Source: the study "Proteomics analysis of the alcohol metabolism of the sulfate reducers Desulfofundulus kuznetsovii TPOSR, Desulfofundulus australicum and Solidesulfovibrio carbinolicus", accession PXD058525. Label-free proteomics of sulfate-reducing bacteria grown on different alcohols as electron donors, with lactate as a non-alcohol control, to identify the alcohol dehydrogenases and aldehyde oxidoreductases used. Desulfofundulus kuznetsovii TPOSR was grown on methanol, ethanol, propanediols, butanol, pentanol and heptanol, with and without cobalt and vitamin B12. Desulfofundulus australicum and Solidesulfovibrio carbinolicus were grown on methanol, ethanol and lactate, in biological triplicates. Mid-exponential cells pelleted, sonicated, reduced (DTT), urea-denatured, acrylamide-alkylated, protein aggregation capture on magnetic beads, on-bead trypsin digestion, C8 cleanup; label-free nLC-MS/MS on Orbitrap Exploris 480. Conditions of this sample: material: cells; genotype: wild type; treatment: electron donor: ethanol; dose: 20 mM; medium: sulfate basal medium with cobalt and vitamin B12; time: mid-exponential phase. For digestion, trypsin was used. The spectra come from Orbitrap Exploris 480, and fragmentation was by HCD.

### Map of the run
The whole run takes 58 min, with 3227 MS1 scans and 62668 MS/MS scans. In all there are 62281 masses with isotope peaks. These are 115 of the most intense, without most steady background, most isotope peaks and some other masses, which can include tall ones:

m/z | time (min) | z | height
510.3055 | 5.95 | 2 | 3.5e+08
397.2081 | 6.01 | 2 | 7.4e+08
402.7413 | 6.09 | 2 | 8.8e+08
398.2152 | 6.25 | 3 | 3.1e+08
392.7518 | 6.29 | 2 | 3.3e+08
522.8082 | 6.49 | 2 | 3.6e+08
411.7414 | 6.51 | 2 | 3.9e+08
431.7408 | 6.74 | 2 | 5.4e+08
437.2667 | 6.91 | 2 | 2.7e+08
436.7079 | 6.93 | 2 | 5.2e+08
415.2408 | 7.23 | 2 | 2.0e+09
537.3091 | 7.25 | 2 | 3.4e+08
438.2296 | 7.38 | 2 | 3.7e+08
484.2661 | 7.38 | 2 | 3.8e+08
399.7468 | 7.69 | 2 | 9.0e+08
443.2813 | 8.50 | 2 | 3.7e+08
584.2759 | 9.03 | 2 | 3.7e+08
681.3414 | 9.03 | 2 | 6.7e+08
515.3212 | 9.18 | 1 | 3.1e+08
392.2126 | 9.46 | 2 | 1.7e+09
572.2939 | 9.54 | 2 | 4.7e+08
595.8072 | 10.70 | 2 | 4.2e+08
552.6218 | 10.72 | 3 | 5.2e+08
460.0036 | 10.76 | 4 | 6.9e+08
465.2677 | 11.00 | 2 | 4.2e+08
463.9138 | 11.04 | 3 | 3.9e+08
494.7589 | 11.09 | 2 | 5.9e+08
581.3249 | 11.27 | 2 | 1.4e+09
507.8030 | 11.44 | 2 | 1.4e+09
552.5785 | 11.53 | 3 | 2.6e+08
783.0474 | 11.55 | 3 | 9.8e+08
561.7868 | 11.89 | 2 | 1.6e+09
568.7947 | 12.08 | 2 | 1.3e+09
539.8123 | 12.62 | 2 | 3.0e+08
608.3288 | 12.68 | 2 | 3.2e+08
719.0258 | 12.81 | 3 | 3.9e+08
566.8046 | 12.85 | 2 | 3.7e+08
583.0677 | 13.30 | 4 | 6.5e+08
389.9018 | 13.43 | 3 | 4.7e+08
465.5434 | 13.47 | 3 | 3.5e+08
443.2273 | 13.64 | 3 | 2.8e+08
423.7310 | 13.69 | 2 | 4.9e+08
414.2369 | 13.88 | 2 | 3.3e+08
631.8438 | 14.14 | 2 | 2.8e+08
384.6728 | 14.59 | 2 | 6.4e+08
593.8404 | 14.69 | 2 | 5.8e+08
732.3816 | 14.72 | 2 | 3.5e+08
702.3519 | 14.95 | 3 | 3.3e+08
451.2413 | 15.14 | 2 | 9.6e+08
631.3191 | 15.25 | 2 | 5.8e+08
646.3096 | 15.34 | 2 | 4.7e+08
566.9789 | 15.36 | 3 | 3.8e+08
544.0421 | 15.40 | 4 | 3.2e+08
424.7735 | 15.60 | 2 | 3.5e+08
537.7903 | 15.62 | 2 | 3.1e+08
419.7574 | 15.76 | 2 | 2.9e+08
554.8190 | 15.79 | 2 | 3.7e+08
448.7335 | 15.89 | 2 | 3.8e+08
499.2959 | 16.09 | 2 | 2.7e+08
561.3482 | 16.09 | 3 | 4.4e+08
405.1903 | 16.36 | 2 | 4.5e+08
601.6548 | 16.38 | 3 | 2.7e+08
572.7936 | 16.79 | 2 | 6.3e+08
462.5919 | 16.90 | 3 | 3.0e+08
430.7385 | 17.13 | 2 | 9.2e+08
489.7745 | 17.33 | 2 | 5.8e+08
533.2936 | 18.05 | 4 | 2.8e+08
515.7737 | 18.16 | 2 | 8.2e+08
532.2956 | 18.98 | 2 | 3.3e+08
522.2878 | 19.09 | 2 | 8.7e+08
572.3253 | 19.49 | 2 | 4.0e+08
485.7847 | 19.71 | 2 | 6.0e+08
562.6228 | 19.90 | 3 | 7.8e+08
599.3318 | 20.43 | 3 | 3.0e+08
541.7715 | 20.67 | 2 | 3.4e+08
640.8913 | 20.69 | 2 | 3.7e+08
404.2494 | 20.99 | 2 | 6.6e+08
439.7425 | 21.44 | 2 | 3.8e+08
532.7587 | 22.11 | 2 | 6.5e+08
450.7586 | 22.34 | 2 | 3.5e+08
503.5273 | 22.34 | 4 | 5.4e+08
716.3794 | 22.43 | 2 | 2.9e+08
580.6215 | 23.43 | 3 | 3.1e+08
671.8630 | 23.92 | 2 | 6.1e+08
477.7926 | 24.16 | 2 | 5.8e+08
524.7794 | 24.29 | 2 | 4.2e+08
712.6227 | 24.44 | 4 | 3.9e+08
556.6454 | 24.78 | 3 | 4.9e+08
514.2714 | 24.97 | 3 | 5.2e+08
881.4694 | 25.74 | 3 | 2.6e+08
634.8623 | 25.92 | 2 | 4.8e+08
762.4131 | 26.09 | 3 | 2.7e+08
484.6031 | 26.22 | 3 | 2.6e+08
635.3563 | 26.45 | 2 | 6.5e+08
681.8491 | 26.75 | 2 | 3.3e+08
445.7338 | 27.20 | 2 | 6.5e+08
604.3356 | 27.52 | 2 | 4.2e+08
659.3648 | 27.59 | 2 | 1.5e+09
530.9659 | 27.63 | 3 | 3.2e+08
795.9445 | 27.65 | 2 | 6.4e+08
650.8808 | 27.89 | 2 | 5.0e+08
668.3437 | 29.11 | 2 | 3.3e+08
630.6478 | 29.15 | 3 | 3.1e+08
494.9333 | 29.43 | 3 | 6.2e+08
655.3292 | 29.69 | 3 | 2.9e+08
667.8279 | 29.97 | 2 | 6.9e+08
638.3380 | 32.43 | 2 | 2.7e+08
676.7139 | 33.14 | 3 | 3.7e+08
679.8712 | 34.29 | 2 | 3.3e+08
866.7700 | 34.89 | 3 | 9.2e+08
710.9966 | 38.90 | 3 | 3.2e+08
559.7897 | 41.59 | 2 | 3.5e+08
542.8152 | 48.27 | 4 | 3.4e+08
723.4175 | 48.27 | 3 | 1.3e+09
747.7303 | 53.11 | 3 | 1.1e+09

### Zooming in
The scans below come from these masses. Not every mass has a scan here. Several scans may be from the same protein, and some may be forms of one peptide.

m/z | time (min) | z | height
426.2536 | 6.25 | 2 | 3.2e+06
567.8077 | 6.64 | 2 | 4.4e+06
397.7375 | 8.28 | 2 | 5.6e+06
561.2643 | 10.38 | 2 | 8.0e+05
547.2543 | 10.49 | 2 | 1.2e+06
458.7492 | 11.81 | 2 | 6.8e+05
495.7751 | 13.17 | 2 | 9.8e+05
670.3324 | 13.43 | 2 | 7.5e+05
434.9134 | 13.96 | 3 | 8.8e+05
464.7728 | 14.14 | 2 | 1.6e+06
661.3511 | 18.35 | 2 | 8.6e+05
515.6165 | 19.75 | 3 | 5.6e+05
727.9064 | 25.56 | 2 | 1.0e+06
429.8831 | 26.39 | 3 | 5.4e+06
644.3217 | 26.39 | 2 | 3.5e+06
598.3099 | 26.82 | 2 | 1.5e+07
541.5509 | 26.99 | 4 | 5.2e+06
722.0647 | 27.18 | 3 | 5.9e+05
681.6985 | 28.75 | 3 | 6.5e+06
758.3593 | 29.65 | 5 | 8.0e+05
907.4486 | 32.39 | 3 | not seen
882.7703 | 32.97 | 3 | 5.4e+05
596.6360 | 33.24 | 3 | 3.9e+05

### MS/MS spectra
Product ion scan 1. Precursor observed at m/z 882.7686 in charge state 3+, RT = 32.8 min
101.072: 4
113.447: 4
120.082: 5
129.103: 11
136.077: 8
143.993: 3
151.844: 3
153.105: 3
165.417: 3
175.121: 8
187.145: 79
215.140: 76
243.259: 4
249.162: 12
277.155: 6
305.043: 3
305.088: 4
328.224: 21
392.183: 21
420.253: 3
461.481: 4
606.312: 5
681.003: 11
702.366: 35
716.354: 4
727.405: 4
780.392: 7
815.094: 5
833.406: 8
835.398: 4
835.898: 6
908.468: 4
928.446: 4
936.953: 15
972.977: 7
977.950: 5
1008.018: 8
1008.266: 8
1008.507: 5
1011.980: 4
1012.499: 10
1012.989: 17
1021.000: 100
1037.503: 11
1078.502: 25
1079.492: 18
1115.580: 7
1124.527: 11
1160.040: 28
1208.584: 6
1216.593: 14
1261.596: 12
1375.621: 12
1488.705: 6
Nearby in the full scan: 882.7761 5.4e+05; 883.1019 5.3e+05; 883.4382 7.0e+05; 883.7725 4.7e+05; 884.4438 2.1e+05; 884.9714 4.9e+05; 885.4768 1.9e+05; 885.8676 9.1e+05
Labelled peaks: 175.12 (y1 +R), 702.37 (y6), 833.41 (y7 +M), 1037.50 (y9 +GF), 1124.53 (y10 +S), 1261.60 (y11 +H), 1375.62 (y12 +N), 1488.71 (y13 +L), 780.39 (y14^2 +A), 936.95 (y17^2 +GQQ), 1021.00 (y19^2 +PA), 1078.50 (y20^2 +D), 1160.04 (y21^2 +Y), 1216.59 (y22^2 +I), 215.14 (b2 +TI), 328.22 (b3 +I), 606.31 (b5 +YD), 972.98 (b18^2), 835.40 (y15-H2O^2), 835.90 (y15-NH3^2), 928.45 (y17-NH3^2), 1011.98 (y19-H2O^2), 1012.50 (b19-H2O^2), 1012.99 (b19-NH3^2), 187.15 (a2), 249.16 (internal IY-CO), 277.16 (internal IY), 392.18 (internal IYD), 101.07 (Q immonium), 120.08 (F immonium), 136.08 (Y immonium)
Top candidate: TIIYDPAGQQALNHSGFMPGEMLR
Estimated confidence: high, 99%

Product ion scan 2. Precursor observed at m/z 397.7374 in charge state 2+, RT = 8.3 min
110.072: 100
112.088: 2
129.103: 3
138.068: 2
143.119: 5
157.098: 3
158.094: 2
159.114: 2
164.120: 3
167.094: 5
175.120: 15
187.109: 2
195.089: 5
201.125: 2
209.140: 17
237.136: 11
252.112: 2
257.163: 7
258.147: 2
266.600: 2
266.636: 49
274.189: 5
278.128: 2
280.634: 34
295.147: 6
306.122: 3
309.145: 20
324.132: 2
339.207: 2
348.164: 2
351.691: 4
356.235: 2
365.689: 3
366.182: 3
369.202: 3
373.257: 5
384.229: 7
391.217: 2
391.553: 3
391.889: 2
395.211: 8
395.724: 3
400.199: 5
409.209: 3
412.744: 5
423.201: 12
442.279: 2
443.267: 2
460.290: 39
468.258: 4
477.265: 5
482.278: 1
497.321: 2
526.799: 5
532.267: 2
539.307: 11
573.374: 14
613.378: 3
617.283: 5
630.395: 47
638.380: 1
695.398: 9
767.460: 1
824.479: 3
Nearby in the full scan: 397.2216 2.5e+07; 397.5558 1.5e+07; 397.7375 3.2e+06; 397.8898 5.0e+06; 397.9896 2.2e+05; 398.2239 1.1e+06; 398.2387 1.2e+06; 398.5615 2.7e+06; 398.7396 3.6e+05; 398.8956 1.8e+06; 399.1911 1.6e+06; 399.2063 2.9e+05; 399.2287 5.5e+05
Labelled peaks: 175.12 (y1 +R), 369.20 (y3 +GH), 539.31 (y5 +GL), 638.38 (y6 +V), 695.40 (y7 +G), 157.10 (b2 +VG), 158.09 (y1-NH3), 129.10 (a2), 110.07 (H immonium), 112.09 (R-NH3 immonium)
Top candidate: VGVGLGHR
Estimated confidence: high, 99%
Further peaks fit a co-eluting peptide: HVEGHGLSVVR/3 at m/z 397.22, with 237.14 (b2), 274.19 (y2), 373.26 (y3), 423.20 (b4), 460.29 (y4), 573.37 (y5), 617.28 (b6), 630.40 (y6), 767.46 (y7), 824.48 (y8)

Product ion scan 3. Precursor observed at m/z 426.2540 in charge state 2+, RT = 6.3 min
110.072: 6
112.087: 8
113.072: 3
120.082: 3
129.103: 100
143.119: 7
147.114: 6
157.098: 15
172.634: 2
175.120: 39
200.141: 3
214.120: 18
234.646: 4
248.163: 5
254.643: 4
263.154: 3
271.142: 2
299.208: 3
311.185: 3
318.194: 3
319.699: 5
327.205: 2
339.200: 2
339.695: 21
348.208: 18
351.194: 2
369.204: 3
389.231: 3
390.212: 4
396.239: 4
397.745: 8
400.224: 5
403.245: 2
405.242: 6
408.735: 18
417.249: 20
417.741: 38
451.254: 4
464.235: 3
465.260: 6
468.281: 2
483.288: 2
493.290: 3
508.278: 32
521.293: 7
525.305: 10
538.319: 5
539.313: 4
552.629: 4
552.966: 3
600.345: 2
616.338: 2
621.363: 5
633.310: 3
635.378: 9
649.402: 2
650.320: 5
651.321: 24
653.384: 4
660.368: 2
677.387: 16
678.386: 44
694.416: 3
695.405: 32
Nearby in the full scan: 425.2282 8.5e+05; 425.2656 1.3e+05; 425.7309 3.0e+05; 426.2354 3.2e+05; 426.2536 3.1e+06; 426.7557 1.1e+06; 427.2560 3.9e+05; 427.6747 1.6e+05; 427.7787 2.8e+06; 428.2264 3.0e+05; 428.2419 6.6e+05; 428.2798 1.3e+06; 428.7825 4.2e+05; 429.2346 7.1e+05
Labelled peaks: 175.12 (y1 +R), 468.28 (y3 +HR), 525.31 (y4 +G), 263.15 (y4^2), 319.70 (y5^2 +L), 695.41 (y6 +G), 348.21 (y6^2), 397.75 (y7^2 +V), 157.10 (b2 +GV), 214.12 (b3 +G), 327.21 (b4 +L), 521.29 (b6 +GH), 677.39 (b7 +R), 339.20 (b7^2), 451.25 (y3-NH3), 508.28 (y4-NH3), 254.64 (y4-NH3^2), 621.36 (y5-NH3), 311.19 (y5-NH3^2), 678.39 (y6-NH3), 339.70 (y6-NH3^2), 389.23 (y7-NH3^2), 660.37 (b7-NH3), 129.10 (a2), 299.21 (a4), 493.29 (a6), 417.25 (prec-H2O^2), 417.74 (prec-NH3^2), 110.07 (H immonium), 112.09 (R-NH3 immonium)
Top candidate: GVGLGHRR
Estimated confidence: high, 99%

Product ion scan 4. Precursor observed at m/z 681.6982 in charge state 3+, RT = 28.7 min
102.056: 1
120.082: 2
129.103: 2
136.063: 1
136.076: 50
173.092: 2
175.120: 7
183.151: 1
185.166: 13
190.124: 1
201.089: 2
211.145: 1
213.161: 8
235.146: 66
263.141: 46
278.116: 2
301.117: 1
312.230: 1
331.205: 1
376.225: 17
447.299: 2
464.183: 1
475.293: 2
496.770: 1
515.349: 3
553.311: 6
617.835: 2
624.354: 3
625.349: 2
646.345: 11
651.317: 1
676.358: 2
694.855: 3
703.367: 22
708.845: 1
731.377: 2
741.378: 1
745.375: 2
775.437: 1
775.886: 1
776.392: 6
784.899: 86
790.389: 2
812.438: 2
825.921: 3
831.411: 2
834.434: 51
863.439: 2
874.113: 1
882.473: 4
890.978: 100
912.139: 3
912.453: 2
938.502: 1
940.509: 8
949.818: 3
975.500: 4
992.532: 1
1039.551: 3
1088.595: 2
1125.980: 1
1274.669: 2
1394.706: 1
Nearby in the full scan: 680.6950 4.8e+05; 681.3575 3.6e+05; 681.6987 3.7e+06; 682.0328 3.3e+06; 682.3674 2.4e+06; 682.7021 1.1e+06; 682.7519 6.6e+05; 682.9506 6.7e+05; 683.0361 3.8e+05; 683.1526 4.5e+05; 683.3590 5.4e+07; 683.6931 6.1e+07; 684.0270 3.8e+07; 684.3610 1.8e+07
Labelled peaks: 175.12 (y1 +R), 515.35 (y4 +ALR), 992.53 (y8), 496.77 (y8^2), 553.31 (y9^2 +I), 617.84 (y10^2 +E), 646.35 (y11^2 +G), 703.37 (y12^2 +N), 784.90 (y13^2 +Y), 834.43 (y14^2 +V), 890.98 (y15^2 +L), 940.51 (y16^2 +V), 263.14 (b2 +YV), 376.23 (b3 +L), 475.29 (b4 +V), 812.44 (y7-NH3), 975.50 (y8-NH3), 1088.60 (y9-NH3), 694.86 (y12-NH3^2), 775.89 (y13-H2O^2), 776.39 (y13-NH3^2), 825.92 (y14-NH3^2), 235.15 (a2), 447.30 (a4), 173.09 (internal AE-CO), 185.17 (internal VL-CO), 201.09 (internal AE), 213.16 (internal VL), 278.12 (internal YN), 301.12 (internal NGE), 312.23 (internal VLV), 464.18 (internal YNGE), 102.06 (E immonium), 136.08 (Y immonium)
Top candidate: YVLVYNGEIYNAEALRR
Estimated confidence: high, 99%

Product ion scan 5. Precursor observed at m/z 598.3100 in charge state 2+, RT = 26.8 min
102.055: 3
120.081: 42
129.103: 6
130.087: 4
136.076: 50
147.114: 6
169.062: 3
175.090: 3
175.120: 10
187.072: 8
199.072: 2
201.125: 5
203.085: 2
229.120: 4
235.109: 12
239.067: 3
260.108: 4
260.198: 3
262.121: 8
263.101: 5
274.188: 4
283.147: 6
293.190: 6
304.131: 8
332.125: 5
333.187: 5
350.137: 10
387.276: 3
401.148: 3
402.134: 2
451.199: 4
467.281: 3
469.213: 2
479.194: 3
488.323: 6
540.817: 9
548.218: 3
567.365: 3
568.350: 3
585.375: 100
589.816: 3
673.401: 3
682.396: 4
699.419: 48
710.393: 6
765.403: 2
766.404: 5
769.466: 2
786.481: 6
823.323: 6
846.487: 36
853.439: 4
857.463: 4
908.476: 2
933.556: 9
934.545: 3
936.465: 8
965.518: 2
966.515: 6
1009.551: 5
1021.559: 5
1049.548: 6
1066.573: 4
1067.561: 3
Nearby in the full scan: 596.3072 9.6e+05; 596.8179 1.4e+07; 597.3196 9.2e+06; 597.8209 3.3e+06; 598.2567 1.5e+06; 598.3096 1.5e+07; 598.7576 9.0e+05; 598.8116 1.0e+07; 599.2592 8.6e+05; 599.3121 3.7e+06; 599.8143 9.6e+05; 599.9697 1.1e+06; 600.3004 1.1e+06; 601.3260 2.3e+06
Labelled peaks: 175.12 (y1 +R), 274.19 (y2 +V), 387.28 (y3 +L), 488.32 (y4 +T), 585.38 (y5 +P), 293.19 (y5^2), 699.42 (y6 +N), 846.49 (y7 +F), 1009.55 (y8 +Y), 1066.57 (y9 +G), 187.07 (b2 +EG), 350.14 (b3 +Y), 567.37 (y5-H2O), 568.35 (y5-NH3), 682.40 (y6-NH3), 1049.55 (y9-NH3), 169.06 (b2-H2O), 332.13 (b3-H2O), 479.19 (b4-H2O), 102.06 (a1), 262.12 (internal FN), 120.08 (F immonium), 136.08 (Y immonium)
Top candidate: EGYFNPTLVR
Estimated confidence: high, 99%

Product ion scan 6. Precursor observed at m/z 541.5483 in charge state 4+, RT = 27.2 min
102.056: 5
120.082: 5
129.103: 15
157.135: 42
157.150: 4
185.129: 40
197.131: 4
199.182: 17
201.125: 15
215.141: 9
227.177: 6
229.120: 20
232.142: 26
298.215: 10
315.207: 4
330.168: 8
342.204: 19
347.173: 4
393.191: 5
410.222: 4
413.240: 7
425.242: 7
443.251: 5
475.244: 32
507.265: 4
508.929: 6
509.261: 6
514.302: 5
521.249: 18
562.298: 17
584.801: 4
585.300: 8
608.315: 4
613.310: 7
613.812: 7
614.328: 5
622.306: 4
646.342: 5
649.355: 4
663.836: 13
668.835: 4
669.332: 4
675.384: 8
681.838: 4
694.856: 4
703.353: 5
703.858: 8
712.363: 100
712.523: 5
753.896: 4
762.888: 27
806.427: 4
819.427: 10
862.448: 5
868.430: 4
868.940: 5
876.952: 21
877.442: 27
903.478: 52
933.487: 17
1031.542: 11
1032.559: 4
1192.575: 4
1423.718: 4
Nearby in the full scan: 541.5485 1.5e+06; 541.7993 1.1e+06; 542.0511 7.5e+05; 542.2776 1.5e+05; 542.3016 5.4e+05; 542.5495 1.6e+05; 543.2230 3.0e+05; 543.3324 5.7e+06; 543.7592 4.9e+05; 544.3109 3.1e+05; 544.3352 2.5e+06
Labelled peaks: 232.14 (y2 +GR), 347.17 (y3 +D), 562.30 (y5 +SK), 675.38 (y6 +I), 806.43 (y7 +M), 903.48 (y8 +P), 1031.54 (y9 +Q), 584.80 (y10^2 +H), 613.31 (y11^2 +G), 663.84 (y12^2 +T), 1423.72 (y13 +P), 712.36 (y13^2), 475.24 (y13^3), 762.89 (y14^2 +T), 508.93 (y14^3), 819.43 (y15^2 +L), 876.95 (y16^2 +D), 933.49 (y17^2 +L), 185.13 (b2 +LA), 298.22 (b3 +I), 507.27 (y9-H2O^2), 703.35 (y13-H2O^2), 703.86 (y13-NH3^2), 868.43 (y16-NH3^2), 157.14 (a2), 197.13 (internal LT-H2O), 199.18 (internal IL-CO), 201.13 (internal IS), 215.14 (internal LT), 227.18 (internal IL), 229.12 (internal LD), 330.17 (internal DLT), 342.20 (internal ILD), 393.19 (internal PTGH), 413.24 (internal AILD), 443.25 (internal LDLT), 521.25 (internal PTGHQ), 509.26 (y14^3 iso1), 613.81 (y11^2 iso1), 868.94 (y16-NH3^2 iso1)
Top candidate: LAILDLTPTGHQPMISKDGR
Estimated confidence: high, 99%

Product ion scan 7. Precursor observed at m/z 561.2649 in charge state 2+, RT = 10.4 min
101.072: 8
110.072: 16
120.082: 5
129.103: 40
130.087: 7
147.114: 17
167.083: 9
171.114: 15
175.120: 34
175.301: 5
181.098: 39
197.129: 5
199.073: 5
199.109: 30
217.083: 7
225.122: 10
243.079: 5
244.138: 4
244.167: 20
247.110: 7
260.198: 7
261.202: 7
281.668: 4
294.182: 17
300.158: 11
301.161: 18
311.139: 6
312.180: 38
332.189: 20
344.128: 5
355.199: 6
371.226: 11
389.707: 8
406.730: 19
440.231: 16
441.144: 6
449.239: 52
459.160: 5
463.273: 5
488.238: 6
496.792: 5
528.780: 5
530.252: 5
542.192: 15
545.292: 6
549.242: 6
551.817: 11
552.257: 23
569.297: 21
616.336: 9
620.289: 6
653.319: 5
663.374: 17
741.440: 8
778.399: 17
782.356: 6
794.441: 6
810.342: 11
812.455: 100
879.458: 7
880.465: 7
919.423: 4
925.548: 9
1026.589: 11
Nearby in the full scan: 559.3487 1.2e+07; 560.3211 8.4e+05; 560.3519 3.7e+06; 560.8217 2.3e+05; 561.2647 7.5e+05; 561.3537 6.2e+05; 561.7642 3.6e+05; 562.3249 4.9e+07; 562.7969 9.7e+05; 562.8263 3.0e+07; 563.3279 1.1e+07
Labelled peaks: 175.12 (y1 +R), 312.18 (y2 +H), 449.24 (y3 +H), 281.67 (y4^2 +L), 663.37 (y5 +T), 332.19 (y5^2), 778.40 (y6 +D), 389.71 (y6^2), 879.46 (y7 +T), 440.23 (y7^2), 243.08 (b2 +[Gln->pyro-Glu]-QM), 344.13 (b3 +T), 459.16 (b4 +D), 810.34 (b7 +TLH), 545.29 (y4-NH3), 441.14 (b4-H2O), 542.19 (b5-H2O), 782.36 (a7), 552.26 (prec-H2O^2), 101.07 (Q immonium), 110.07 (H immonium), 880.47 (y7 iso1)
Top candidate: [Gln->pyro-Glu]-QMTDTLHHR
Estimated confidence: high, 99%

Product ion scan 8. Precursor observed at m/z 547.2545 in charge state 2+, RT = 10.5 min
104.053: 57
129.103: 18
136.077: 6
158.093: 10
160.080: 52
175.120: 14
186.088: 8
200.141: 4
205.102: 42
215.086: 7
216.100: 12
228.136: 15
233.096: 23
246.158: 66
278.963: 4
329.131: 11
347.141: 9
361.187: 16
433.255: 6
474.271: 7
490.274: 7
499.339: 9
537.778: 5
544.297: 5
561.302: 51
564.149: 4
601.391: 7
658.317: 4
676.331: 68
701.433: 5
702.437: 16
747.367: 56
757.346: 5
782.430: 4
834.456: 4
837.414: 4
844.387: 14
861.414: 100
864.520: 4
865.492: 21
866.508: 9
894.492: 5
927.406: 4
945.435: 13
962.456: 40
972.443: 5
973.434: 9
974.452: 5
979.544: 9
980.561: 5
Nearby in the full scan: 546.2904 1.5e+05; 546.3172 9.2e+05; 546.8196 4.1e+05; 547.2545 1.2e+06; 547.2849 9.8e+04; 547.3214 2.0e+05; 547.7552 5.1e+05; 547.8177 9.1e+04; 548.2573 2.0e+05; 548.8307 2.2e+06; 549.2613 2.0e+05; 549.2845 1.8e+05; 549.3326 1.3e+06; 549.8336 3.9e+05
Labelled peaks: 175.12 (y1 +R), 246.16 (y2 +A), 361.19 (y3 +D), 474.27 (y4 +I), 561.30 (y5 +S), 676.33 (y6 +D), 747.37 (y7 +A), 861.41 (y8 +N), 962.46 (y9 +T), 233.10 (b2 +MT), 347.14 (b3 +N), 158.09 (y1-NH3), 658.32 (y6-H2O), 844.39 (y8-NH3), 945.44 (y9-NH3), 215.09 (b2-H2O), 329.13 (b3-H2O), 205.10 (a2), 186.09 (internal NA), 216.10 (internal TN), 104.05 (M immonium)
Top candidate: MTNADSIDAR
Estimated confidence: high, 99%

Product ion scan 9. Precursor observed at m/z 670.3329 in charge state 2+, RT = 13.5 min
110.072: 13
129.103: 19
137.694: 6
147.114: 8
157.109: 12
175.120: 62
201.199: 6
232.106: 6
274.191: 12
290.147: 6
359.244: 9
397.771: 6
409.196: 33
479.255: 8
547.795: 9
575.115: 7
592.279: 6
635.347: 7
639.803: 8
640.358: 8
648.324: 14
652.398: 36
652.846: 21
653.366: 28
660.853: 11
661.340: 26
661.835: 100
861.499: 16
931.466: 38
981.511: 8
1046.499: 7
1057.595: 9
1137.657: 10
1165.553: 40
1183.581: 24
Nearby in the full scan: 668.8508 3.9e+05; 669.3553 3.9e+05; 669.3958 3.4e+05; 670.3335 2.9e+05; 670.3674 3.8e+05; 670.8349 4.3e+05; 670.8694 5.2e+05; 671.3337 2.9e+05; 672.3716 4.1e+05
Labelled peaks: 175.12 (y1 +R), 290.15 (y2 +D), 931.47 (y8), 1046.50 (y9 +D), 592.28 (y10^2 +H), 409.20 (b3 +RHD), 1165.55 (b10), 157.11 (y1-H2O), 110.07 (H immonium)
Top candidate: RHDGWTPSIDR
Estimated confidence: high, 99%

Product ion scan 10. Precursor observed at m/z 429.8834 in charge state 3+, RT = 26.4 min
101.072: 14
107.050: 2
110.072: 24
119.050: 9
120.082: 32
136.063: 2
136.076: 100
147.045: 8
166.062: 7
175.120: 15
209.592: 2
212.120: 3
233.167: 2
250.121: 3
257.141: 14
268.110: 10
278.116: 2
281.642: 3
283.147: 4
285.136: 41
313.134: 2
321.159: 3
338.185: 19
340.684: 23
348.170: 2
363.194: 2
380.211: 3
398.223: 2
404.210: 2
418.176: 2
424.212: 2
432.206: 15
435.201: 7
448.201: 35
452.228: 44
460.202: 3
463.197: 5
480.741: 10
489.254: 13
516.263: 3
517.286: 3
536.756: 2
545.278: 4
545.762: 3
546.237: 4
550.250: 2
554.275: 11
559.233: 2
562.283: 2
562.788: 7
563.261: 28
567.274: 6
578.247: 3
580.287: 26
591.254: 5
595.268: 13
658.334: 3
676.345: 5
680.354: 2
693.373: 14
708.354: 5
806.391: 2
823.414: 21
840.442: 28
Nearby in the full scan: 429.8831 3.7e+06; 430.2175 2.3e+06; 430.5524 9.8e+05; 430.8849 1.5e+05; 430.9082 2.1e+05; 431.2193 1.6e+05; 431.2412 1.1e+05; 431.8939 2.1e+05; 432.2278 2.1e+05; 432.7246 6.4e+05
Labelled peaks: 175.12 (y1 +R), 338.19 (y2 +Y), 452.23 (y3 +N), 580.29 (y4 +Q), 693.37 (y5 +L), 840.44 (y6 +F), 489.25 (y7^2 +H), 562.79 (y8^2 +F), 448.20 (b3 +YFH), 595.27 (b4 +F), 708.35 (b5 +L), 321.16 (y2-NH3), 435.20 (y3-NH3), 563.26 (y4-NH3), 676.35 (y5-NH3), 823.41 (y6-NH3), 480.74 (y7-NH3^2), 554.28 (y8-NH3^2), 283.15 (a2), 567.27 (a4), 424.21 (prec-NH3^3), 250.12 (internal NY-CO), 257.14 (internal FH-CO), 278.12 (internal NY), 285.14 (internal FH), 398.22 (internal HFL), 432.21 (internal FHF), 101.07 (Q immonium), 110.07 (H immonium), 120.08 (F immonium), 136.08 (Y immonium)
Top candidate: YFHFLQNYR
Estimated confidence: high, 99%

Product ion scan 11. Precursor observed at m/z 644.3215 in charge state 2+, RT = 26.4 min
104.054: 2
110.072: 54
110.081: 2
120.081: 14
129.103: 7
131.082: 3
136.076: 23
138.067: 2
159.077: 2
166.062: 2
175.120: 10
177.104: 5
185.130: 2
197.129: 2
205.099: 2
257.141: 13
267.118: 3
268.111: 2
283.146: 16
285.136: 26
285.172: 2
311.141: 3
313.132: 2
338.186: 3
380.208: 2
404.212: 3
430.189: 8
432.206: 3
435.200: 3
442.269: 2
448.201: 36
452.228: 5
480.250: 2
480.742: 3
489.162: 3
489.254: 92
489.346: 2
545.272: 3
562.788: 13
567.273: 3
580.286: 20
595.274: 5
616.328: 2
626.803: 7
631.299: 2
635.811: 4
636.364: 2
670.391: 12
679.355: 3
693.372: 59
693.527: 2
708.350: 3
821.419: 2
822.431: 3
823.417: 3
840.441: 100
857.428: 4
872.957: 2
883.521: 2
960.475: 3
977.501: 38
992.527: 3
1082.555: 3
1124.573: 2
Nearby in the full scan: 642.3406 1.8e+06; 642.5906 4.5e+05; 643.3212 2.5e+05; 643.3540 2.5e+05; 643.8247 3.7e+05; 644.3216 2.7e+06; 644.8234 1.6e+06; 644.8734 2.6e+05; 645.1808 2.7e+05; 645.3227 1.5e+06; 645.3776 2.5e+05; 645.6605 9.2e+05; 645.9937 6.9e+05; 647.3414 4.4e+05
Same neutral mass as scan 10, in a different charge state and at about the same time. Shared peaks include scan 10's y1, y2, y3, y4, y5, y6, y7^2 and y8^2.
Labelled peaks: 175.12 (y1 +R), 338.19 (y2 +Y), 452.23 (y3 +N), 580.29 (y4 +Q), 693.37 (y5 +L), 840.44 (y6 +F), 977.50 (y7 +H), 489.25 (y7^2), 1124.57 (y8 +F), 562.79 (y8^2), 311.14 (b2 +YF), 448.20 (b3 +H), 595.27 (b4 +F), 708.35 (b5 +L), 435.20 (y3-NH3), 823.42 (y6-NH3), 960.48 (y7-NH3), 480.74 (y7-NH3^2), 430.19 (b3-H2O), 283.15 (a2), 567.27 (a4), 635.81 (prec-NH3^2), 257.14 (internal FH-CO), 285.14 (internal FH), 432.21 (internal FHF), 110.07 (H immonium), 120.08 (F immonium), 136.08 (Y immonium)
Top candidate: YFHFLQNYR
Estimated confidence: high, 99%

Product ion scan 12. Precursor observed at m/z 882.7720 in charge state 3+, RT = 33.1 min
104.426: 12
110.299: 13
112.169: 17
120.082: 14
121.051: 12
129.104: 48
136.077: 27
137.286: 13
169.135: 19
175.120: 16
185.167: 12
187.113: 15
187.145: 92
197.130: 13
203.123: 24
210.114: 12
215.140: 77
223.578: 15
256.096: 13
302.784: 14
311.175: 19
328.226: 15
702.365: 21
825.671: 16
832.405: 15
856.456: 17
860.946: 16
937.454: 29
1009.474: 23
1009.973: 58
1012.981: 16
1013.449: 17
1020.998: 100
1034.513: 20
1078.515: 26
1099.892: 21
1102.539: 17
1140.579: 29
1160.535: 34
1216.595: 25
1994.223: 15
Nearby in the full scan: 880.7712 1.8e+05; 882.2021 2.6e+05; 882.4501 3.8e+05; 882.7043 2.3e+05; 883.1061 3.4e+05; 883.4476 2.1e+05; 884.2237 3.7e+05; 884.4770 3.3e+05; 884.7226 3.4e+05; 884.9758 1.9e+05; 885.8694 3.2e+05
Same precursor as scan 1 and at about the same time. Shared peaks include that scan's b2, b3, y1, y6, y19^2, y20^2 and y22^2.
Labelled peaks: 175.12 (y1 +R), 702.37 (y6), 1021.00 (y19^2), 1078.52 (y20^2 +D), 1216.60 (y22^2 +IY), 215.14 (b2 +TI), 328.23 (b3 +I), 197.13 (b2-H2O), 1140.58 (b11-H2O), 1012.98 (b19-NH3^2), 187.15 (a2), 120.08 (F immonium), 136.08 (Y immonium)
Top candidate: TIIYDPAGQQALNHSGFMPGEMLR
Estimated confidence: fairly high, 90%

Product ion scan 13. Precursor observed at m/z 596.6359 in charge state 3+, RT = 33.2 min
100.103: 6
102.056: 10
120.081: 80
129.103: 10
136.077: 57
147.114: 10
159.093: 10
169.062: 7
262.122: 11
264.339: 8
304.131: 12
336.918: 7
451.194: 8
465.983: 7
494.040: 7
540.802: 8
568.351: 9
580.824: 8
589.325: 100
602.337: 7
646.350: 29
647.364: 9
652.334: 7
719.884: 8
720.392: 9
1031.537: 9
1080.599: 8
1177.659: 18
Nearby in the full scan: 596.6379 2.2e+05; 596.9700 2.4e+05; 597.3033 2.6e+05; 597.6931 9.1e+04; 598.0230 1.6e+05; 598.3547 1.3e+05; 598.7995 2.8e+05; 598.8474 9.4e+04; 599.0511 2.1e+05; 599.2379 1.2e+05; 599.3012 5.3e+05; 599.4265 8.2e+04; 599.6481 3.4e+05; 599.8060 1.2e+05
Relative to scan 5, the neutral mass is about 592.28 Da heavier. Moved by the same mass, divided by the ion's charge: scan 5's y4 to 1080.60 (y8 here), y5 to 1177.66 (y9 here), y5^2 to 589.33 (y9^2 here).
Labelled peaks: 147.11 (y1 +K), 1080.60 (y8), 540.80 (y8^2), 1177.66 (y9 +P), 589.33 (y9^2), 646.35 (y10^2 +N), 719.88 (y11^2 +F), 129.10 (y1-H2O), 169.06 (b2-H2O), 102.06 (a1), 262.12 (internal FN), 120.08 (F immonium), 136.08 (Y immonium), 159.09 (W immonium), 720.39 (y11^2 iso1)
Top candidate: EGYFNPTLVRDYWK
Estimated confidence: fairly high, 90%

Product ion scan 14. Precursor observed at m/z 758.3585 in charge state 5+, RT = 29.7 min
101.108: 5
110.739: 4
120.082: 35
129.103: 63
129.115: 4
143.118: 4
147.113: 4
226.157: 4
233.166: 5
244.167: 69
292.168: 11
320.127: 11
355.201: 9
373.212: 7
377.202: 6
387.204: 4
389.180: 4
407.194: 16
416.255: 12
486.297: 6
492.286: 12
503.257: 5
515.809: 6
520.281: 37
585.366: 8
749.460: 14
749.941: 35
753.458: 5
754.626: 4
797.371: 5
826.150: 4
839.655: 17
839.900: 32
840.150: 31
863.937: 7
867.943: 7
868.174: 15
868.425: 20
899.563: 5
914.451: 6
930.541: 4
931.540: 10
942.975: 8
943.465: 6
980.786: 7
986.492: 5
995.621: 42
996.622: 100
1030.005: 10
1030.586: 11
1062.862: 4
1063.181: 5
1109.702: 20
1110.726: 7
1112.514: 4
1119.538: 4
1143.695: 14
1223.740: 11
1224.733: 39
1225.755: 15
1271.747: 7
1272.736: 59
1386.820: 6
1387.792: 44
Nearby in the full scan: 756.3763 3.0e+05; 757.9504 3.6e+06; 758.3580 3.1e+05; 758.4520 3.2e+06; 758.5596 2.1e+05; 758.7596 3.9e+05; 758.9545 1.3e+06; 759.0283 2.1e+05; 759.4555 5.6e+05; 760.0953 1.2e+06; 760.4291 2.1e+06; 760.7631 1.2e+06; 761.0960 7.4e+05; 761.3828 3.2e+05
Labelled peaks: no assignments
Top candidate: unidentified

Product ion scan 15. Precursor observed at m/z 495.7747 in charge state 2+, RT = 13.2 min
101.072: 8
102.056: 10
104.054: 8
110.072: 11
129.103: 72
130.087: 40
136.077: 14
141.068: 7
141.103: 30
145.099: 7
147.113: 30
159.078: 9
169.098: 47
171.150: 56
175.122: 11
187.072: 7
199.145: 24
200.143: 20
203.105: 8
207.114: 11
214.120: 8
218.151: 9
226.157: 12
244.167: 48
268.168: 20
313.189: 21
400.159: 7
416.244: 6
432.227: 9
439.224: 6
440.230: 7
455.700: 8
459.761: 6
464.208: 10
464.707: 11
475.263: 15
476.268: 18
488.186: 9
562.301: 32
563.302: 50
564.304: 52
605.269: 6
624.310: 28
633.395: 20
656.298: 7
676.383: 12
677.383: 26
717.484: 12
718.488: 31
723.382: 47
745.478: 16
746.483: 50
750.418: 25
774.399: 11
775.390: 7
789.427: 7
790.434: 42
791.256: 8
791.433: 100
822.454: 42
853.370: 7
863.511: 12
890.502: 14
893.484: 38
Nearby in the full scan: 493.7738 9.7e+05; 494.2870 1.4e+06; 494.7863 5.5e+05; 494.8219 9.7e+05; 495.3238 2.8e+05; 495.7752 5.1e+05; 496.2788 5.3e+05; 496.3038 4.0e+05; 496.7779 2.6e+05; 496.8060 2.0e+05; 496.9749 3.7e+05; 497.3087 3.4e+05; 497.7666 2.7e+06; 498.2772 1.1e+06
Labelled peaks: 175.12 (y1 +R), 439.22 (y3 +YT), 624.31 (y5 +NA), 723.38 (y6 +V), 822.45 (y7 +V), 893.48 (y8 +A), 169.10 (b2 +PA), 268.17 (b3 +V), 141.10 (a2), 313.19 (internal VVN), 136.08 (Y immonium)
Top candidate: PAVVNAYTR
Estimated confidence: high, 99%

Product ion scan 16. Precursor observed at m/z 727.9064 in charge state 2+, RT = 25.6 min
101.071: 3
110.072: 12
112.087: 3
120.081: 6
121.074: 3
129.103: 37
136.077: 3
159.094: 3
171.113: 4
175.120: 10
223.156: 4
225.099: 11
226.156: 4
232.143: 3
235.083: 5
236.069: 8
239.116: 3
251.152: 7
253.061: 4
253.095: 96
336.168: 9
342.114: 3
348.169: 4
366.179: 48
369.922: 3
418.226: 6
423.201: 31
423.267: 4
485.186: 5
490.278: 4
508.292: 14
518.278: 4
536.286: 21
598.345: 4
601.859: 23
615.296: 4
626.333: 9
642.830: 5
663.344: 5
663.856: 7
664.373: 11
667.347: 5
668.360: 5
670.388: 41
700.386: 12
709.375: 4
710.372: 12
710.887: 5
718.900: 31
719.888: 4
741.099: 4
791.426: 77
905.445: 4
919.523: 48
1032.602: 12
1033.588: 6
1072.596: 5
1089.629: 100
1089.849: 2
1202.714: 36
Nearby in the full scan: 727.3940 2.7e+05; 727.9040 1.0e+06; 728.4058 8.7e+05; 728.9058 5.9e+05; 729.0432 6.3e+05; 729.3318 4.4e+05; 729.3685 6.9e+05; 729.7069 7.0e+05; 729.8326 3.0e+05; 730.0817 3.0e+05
Labelled peaks: 175.12 (y1 +R), 232.14 (y2 +G), 418.23 (y3 +W), 791.43 (y6 +PLY), 919.52 (y7 +K), 1032.60 (y8 +I), 1089.63 (y9 +G), 1202.71 (y10 +L), 601.86 (y10^2), 670.39 (y11^2 +H), 253.10 (b2 +DH), 366.18 (b3 +L), 423.20 (b4 +G), 536.29 (b5 +I), 508.29 (y8-NH3^2), 1072.60 (y9-NH3), 235.08 (b2-H2O), 348.17 (b3-H2O), 518.28 (b5-H2O), 225.10 (a2), 718.90 (prec-H2O^2), 171.11 (internal LG), 223.16 (internal HL-CO), 226.16 (internal KP), 251.15 (internal HL), 110.07 (H immonium), 112.09 (R-NH3 immonium), 136.08 (Y immonium), 159.09 (W immonium)
Top candidate: DHLGIKPLYWGR
Estimated confidence: high, 99%

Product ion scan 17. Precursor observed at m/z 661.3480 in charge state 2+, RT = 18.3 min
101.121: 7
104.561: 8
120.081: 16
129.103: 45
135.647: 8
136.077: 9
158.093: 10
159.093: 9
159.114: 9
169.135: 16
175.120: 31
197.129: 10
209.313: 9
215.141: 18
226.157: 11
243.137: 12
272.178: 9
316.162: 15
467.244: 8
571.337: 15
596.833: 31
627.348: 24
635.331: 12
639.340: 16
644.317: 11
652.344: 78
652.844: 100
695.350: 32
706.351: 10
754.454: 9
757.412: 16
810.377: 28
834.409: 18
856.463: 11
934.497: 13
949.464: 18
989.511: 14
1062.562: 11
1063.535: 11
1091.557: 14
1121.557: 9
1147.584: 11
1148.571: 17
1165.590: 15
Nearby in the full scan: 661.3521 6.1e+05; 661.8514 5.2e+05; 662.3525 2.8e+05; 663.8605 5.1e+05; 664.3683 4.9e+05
Labelled peaks: 175.12 (y1 +R), 695.35 (y7), 810.38 (y8 +D), 596.83 (y11^2 +LLR), 243.14 (b2 +EL), 627.35 (b5 +LRD), 989.51 (b9), 1147.58 (b11 +TG), 158.09 (y1-NH3), 316.16 (y3-NH3), 949.46 (y9-NH3), 215.14 (a2), 652.34 (prec-H2O^2), 652.84 (prec-NH3^2), 120.08 (F immonium)
Top candidate: ELLRDGASFTGR
Estimated confidence: medium, 80%

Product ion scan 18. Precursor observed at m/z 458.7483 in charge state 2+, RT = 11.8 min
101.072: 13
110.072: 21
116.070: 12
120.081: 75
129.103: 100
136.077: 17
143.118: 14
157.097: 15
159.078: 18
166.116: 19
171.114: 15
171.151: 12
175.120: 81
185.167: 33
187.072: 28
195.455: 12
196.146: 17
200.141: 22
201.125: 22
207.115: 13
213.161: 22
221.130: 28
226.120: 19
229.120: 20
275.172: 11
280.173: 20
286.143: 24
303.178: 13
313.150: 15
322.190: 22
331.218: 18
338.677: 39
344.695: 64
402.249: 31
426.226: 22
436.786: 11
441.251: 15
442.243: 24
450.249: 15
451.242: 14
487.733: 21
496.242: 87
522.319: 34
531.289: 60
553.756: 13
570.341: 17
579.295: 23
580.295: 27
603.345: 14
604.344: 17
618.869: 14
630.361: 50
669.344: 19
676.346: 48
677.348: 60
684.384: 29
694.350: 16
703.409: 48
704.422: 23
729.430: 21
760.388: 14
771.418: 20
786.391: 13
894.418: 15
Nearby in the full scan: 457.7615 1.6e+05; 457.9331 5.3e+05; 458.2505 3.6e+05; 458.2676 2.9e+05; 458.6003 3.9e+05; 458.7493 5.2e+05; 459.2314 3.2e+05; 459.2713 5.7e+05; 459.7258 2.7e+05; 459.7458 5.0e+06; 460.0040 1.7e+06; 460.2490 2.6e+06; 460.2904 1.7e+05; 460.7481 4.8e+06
Labelled peaks: no assignments
Top candidate: unknown

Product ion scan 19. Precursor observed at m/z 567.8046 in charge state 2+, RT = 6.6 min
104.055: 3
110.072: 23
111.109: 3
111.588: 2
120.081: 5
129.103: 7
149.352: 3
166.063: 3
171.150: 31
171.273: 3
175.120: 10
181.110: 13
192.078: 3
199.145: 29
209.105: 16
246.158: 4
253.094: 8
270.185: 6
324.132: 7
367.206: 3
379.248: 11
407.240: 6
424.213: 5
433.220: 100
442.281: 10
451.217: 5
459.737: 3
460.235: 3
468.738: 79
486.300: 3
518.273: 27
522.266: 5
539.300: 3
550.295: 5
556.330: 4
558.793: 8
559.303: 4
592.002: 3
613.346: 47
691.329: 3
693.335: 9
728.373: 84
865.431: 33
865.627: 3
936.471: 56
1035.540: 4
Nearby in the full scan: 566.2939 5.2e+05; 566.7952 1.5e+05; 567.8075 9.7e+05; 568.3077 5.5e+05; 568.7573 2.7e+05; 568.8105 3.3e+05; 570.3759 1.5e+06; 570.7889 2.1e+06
Labelled peaks: 175.12 (y1 +R), 246.16 (y2 +A), 442.28 (y4 +PV), 556.33 (y5 +N), 613.35 (y6 +G), 728.37 (y7 +D), 865.43 (y8 +H), 433.22 (y8^2), 936.47 (y9 +A), 468.74 (y9^2), 1035.54 (y10 +V), 518.27 (y10^2), 199.15 (b2 +VV), 270.19 (b3 +A), 407.24 (b4 +H), 522.27 (b5 +D), 693.34 (b7 +GN), 539.30 (y5-NH3), 424.21 (y8-H2O^2), 459.74 (y9-H2O^2), 171.15 (a2), 379.25 (a4), 181.11 (internal AH-CO), 209.11 (internal AH), 253.09 (internal HD), 324.13 (internal AHD), 110.07 (H immonium), 460.24 (y9-H2O^2 iso1)
Top candidate: VVAHDGNPVAR
Estimated confidence: fairly high, 90%

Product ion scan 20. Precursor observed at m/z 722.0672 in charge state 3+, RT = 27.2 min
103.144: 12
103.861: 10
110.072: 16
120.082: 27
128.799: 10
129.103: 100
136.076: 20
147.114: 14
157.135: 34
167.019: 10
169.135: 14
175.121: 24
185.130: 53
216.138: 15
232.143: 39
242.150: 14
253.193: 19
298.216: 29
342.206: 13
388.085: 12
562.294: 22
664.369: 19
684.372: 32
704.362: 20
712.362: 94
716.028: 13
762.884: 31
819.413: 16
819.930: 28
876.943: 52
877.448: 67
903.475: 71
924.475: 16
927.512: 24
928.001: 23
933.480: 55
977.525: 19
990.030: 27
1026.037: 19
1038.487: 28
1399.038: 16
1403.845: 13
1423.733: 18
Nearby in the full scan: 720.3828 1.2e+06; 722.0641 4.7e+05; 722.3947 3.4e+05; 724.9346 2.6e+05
Labelled peaks: 175.12 (y1 +R), 232.14 (y2 +G), 562.29 (y5 +SKD), 903.48 (y8 +PMI), 1423.73 (y13), 712.36 (y13^2), 762.88 (y14^2 +T), 819.41 (y15^2 +L), 876.94 (y16^2 +D), 933.48 (y17^2 +L), 990.03 (y18^2 +I), 185.13 (b2 +LA), 298.22 (b3 +I), 924.48 (y17-H2O^2), 157.14 (a2), 342.21 (internal ILD), 110.07 (H immonium), 877.45 (y16^2 iso1)
Top candidate: LAILDLTPTGHQPMISKDGR with an M+1 precursor
Estimated confidence: high, 99%

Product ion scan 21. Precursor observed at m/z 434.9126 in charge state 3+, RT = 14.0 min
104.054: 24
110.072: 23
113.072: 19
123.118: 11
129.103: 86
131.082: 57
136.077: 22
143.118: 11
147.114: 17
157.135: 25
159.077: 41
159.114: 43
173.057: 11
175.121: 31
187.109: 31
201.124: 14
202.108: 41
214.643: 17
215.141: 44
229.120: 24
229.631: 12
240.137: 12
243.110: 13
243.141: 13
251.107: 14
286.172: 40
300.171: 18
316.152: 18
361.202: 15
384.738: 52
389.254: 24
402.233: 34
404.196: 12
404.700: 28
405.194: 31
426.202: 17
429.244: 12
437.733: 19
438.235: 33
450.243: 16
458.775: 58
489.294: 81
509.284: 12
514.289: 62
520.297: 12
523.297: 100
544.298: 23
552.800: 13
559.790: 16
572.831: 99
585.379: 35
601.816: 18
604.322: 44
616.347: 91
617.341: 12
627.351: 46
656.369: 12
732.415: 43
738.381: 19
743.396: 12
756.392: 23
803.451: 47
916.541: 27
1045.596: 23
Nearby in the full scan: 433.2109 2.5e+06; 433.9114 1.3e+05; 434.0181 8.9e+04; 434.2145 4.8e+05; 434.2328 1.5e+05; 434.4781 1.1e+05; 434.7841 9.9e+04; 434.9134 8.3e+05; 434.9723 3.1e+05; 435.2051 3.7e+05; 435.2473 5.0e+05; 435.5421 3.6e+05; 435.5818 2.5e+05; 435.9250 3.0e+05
Labelled peaks: 147.11 (y1 +K), 489.29 (y3 +WR), 604.32 (y4 +D), 732.42 (y5 +K), 803.45 (y6 +A), 402.23 (y6^2), 916.54 (y7 +L), 458.78 (y7^2), 1045.60 (y8 +E), 523.30 (y8^2), 572.83 (y9^2 +V), 616.35 (y10^2 +S), 159.08 (b2 +AS), 129.10 (y1-H2O), 514.29 (y8-H2O^2), 240.14 (b3-H2O), 131.08 (a2), 429.24 (prec-NH3^3), 159.11 (internal SV-CO), 187.11 (internal SV), 201.12 (internal VE-CO), 229.12 (internal VE), 316.15 (internal SVE)
Top candidate: ASVELAKDWRK
Estimated confidence: high, 99%

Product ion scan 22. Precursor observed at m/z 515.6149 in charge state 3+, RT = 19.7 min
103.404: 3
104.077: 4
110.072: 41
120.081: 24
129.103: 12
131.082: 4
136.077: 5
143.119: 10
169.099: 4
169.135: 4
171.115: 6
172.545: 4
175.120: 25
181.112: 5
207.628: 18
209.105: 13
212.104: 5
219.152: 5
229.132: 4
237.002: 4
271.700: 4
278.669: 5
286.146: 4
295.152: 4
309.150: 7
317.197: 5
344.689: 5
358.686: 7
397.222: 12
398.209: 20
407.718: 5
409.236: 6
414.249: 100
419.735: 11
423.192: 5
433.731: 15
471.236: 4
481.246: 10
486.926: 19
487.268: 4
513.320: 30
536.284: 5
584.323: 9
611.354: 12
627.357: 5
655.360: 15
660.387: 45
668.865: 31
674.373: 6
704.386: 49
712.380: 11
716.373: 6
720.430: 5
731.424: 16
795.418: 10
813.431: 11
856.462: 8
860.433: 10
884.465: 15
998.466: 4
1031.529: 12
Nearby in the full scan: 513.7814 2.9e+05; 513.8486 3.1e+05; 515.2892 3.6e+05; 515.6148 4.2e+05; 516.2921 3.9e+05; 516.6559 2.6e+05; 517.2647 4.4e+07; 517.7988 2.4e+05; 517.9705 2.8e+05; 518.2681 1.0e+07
Labelled peaks: 175.12 (y1 +R), 317.20 (y3 +AA), 414.25 (y4 +P), 207.63 (y4^2), 513.32 (y5 +V), 660.39 (y6 +F), 731.42 (y7 +A), 471.24 (b5), 584.32 (b6 +L), 655.36 (b7 +A), 712.38 (b8 +G), 813.43 (b9 +T), 884.47 (b10 +A), 1031.53 (b11 +F), 229.13 (y2-NH3), 397.22 (y4-NH3), 795.42 (b9-H2O), 398.21 (b9-H2O^2), 433.73 (b10-H2O^2), 169.10 (internal PA), 120.08 (F immonium)
Top candidate: AGRGELAGTAFVPAAR with an M+1 precursor
Estimated confidence: fairly high, 90%

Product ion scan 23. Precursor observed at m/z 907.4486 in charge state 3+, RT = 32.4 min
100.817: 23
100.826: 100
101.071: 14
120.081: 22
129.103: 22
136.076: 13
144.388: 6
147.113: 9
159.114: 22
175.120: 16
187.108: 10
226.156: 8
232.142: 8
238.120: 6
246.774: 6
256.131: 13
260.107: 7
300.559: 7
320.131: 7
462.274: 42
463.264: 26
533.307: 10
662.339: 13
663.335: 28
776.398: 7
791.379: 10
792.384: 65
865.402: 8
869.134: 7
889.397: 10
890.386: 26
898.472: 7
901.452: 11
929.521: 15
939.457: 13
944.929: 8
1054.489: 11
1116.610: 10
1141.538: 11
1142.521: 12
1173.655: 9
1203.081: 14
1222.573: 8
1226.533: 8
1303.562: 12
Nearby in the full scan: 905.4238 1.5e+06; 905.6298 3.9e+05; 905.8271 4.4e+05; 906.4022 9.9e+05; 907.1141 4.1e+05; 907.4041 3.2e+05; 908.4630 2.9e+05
Labelled peaks: 147.11 (y1 +K), 462.27 (y4 +PFA), 533.31 (y5 +A), 776.40 (y7 +NE), 939.46 (y8 +Y), 1054.49 (y9 +D), 187.11 (b2 +SV), 129.10 (y1-H2O), 898.47 (b8-NH3), 159.11 (a2), 101.07 (Q immonium), 120.08 (F immonium), 136.08 (Y immonium)
Top candidate: SVQPVRTFSIGFEESDYNEAPFAK with an M+2 precursor
Estimated confidence: medium, 80%
Next best: SVQ[Deamidated]PVRTFSIGFEESDYNEAPFAK with an M+1 precursor, very low, 5%

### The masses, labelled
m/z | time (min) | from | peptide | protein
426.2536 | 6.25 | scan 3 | GVGLGHRR | asnB
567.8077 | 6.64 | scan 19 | VVAHDGNPVAR | Hydrogenase formation protein HypD (A0A4P6I150)
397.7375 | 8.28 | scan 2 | VGVGLGHR | asnB
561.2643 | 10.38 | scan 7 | [Gln->pyro-Glu]-QMTDTLHHR | asnB
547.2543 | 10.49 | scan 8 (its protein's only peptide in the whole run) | MTNADSIDAR | Ribose 5-phosphate isomerase A (A0A4P6HPP7) (rests on one peptide)
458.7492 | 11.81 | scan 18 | unlabelled | -
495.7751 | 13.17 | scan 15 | PAVVNAYTR | Hydrogenase formation protein HypD (A0A4P6I150)
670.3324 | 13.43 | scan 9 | RHDGWTPSIDR | asnB
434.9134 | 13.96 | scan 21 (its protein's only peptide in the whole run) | ASVELAKDWRK | hslV (rests on one peptide)
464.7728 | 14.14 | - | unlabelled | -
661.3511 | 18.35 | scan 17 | ELLRDGASFTGR (uncertain) | asnB, if the peptide is right
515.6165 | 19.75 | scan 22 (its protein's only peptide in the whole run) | AGRGELAGTAFVPAAR with an M+1 precursor | Ribose 5-phosphate isomerase A (A0A4P6HPP7) (rests on one peptide)
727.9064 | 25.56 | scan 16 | DHLGIKPLYWGR | asnB
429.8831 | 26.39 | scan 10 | YFHFLQNYR | asnB
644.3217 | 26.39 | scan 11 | YFHFLQNYR | asnB
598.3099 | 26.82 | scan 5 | EGYFNPTLVR | asnB
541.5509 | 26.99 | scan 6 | LAILDLTPTGHQPMISKDGR | asnB
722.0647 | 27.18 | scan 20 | LAILDLTPTGHQPMISKDGR with an M+1 precursor | asnB
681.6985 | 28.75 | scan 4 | YVLVYNGEIYNAEALRR | asnB
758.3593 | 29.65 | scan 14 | unlabelled | -
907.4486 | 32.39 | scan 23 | SVQPVRTFSIGFEESDYNEAPFAK with an M+2 precursor (uncertain) | asnB
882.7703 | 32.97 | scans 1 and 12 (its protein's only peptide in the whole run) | TIIYDPAGQQALNHSGFMPGEMLR | TlpA family protein disulfide reductase (A0A4P6HK23) (rests on one peptide)
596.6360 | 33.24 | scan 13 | EGYFNPTLVRDYWK | asnB

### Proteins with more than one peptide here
- Scans 2, 3, 4, 5, 6, 7, 9, 10, 11, 13, 16, 20 and 23: 11 peptides of asparagine synthase (glutamine-hydrolyzing) (asnB, A0A4P6HQK1, Solidesulfovibrio carbinolicus). These scans cover residues 25-33, 46-91, 146-157, 173-183, 292-315, 388-396 and 601-614 of its 640 residues. Scan 17 may belong here too.
- Scans 8 and 22: 2 peptides of Ribose 5-phosphate isomerase A (C3Y92_19345, A0A4P6HPP7, Solidesulfovibrio carbinolicus). These scans cover residues 1-10 and 47-62 of its 235 residues.
- Scans 15 and 19: 2 peptides of Hydrogenase formation protein HypD (C3Y92_09740, A0A4P6I150, Solidesulfovibrio carbinolicus). These scans cover residues 242-261 of its 363 residues.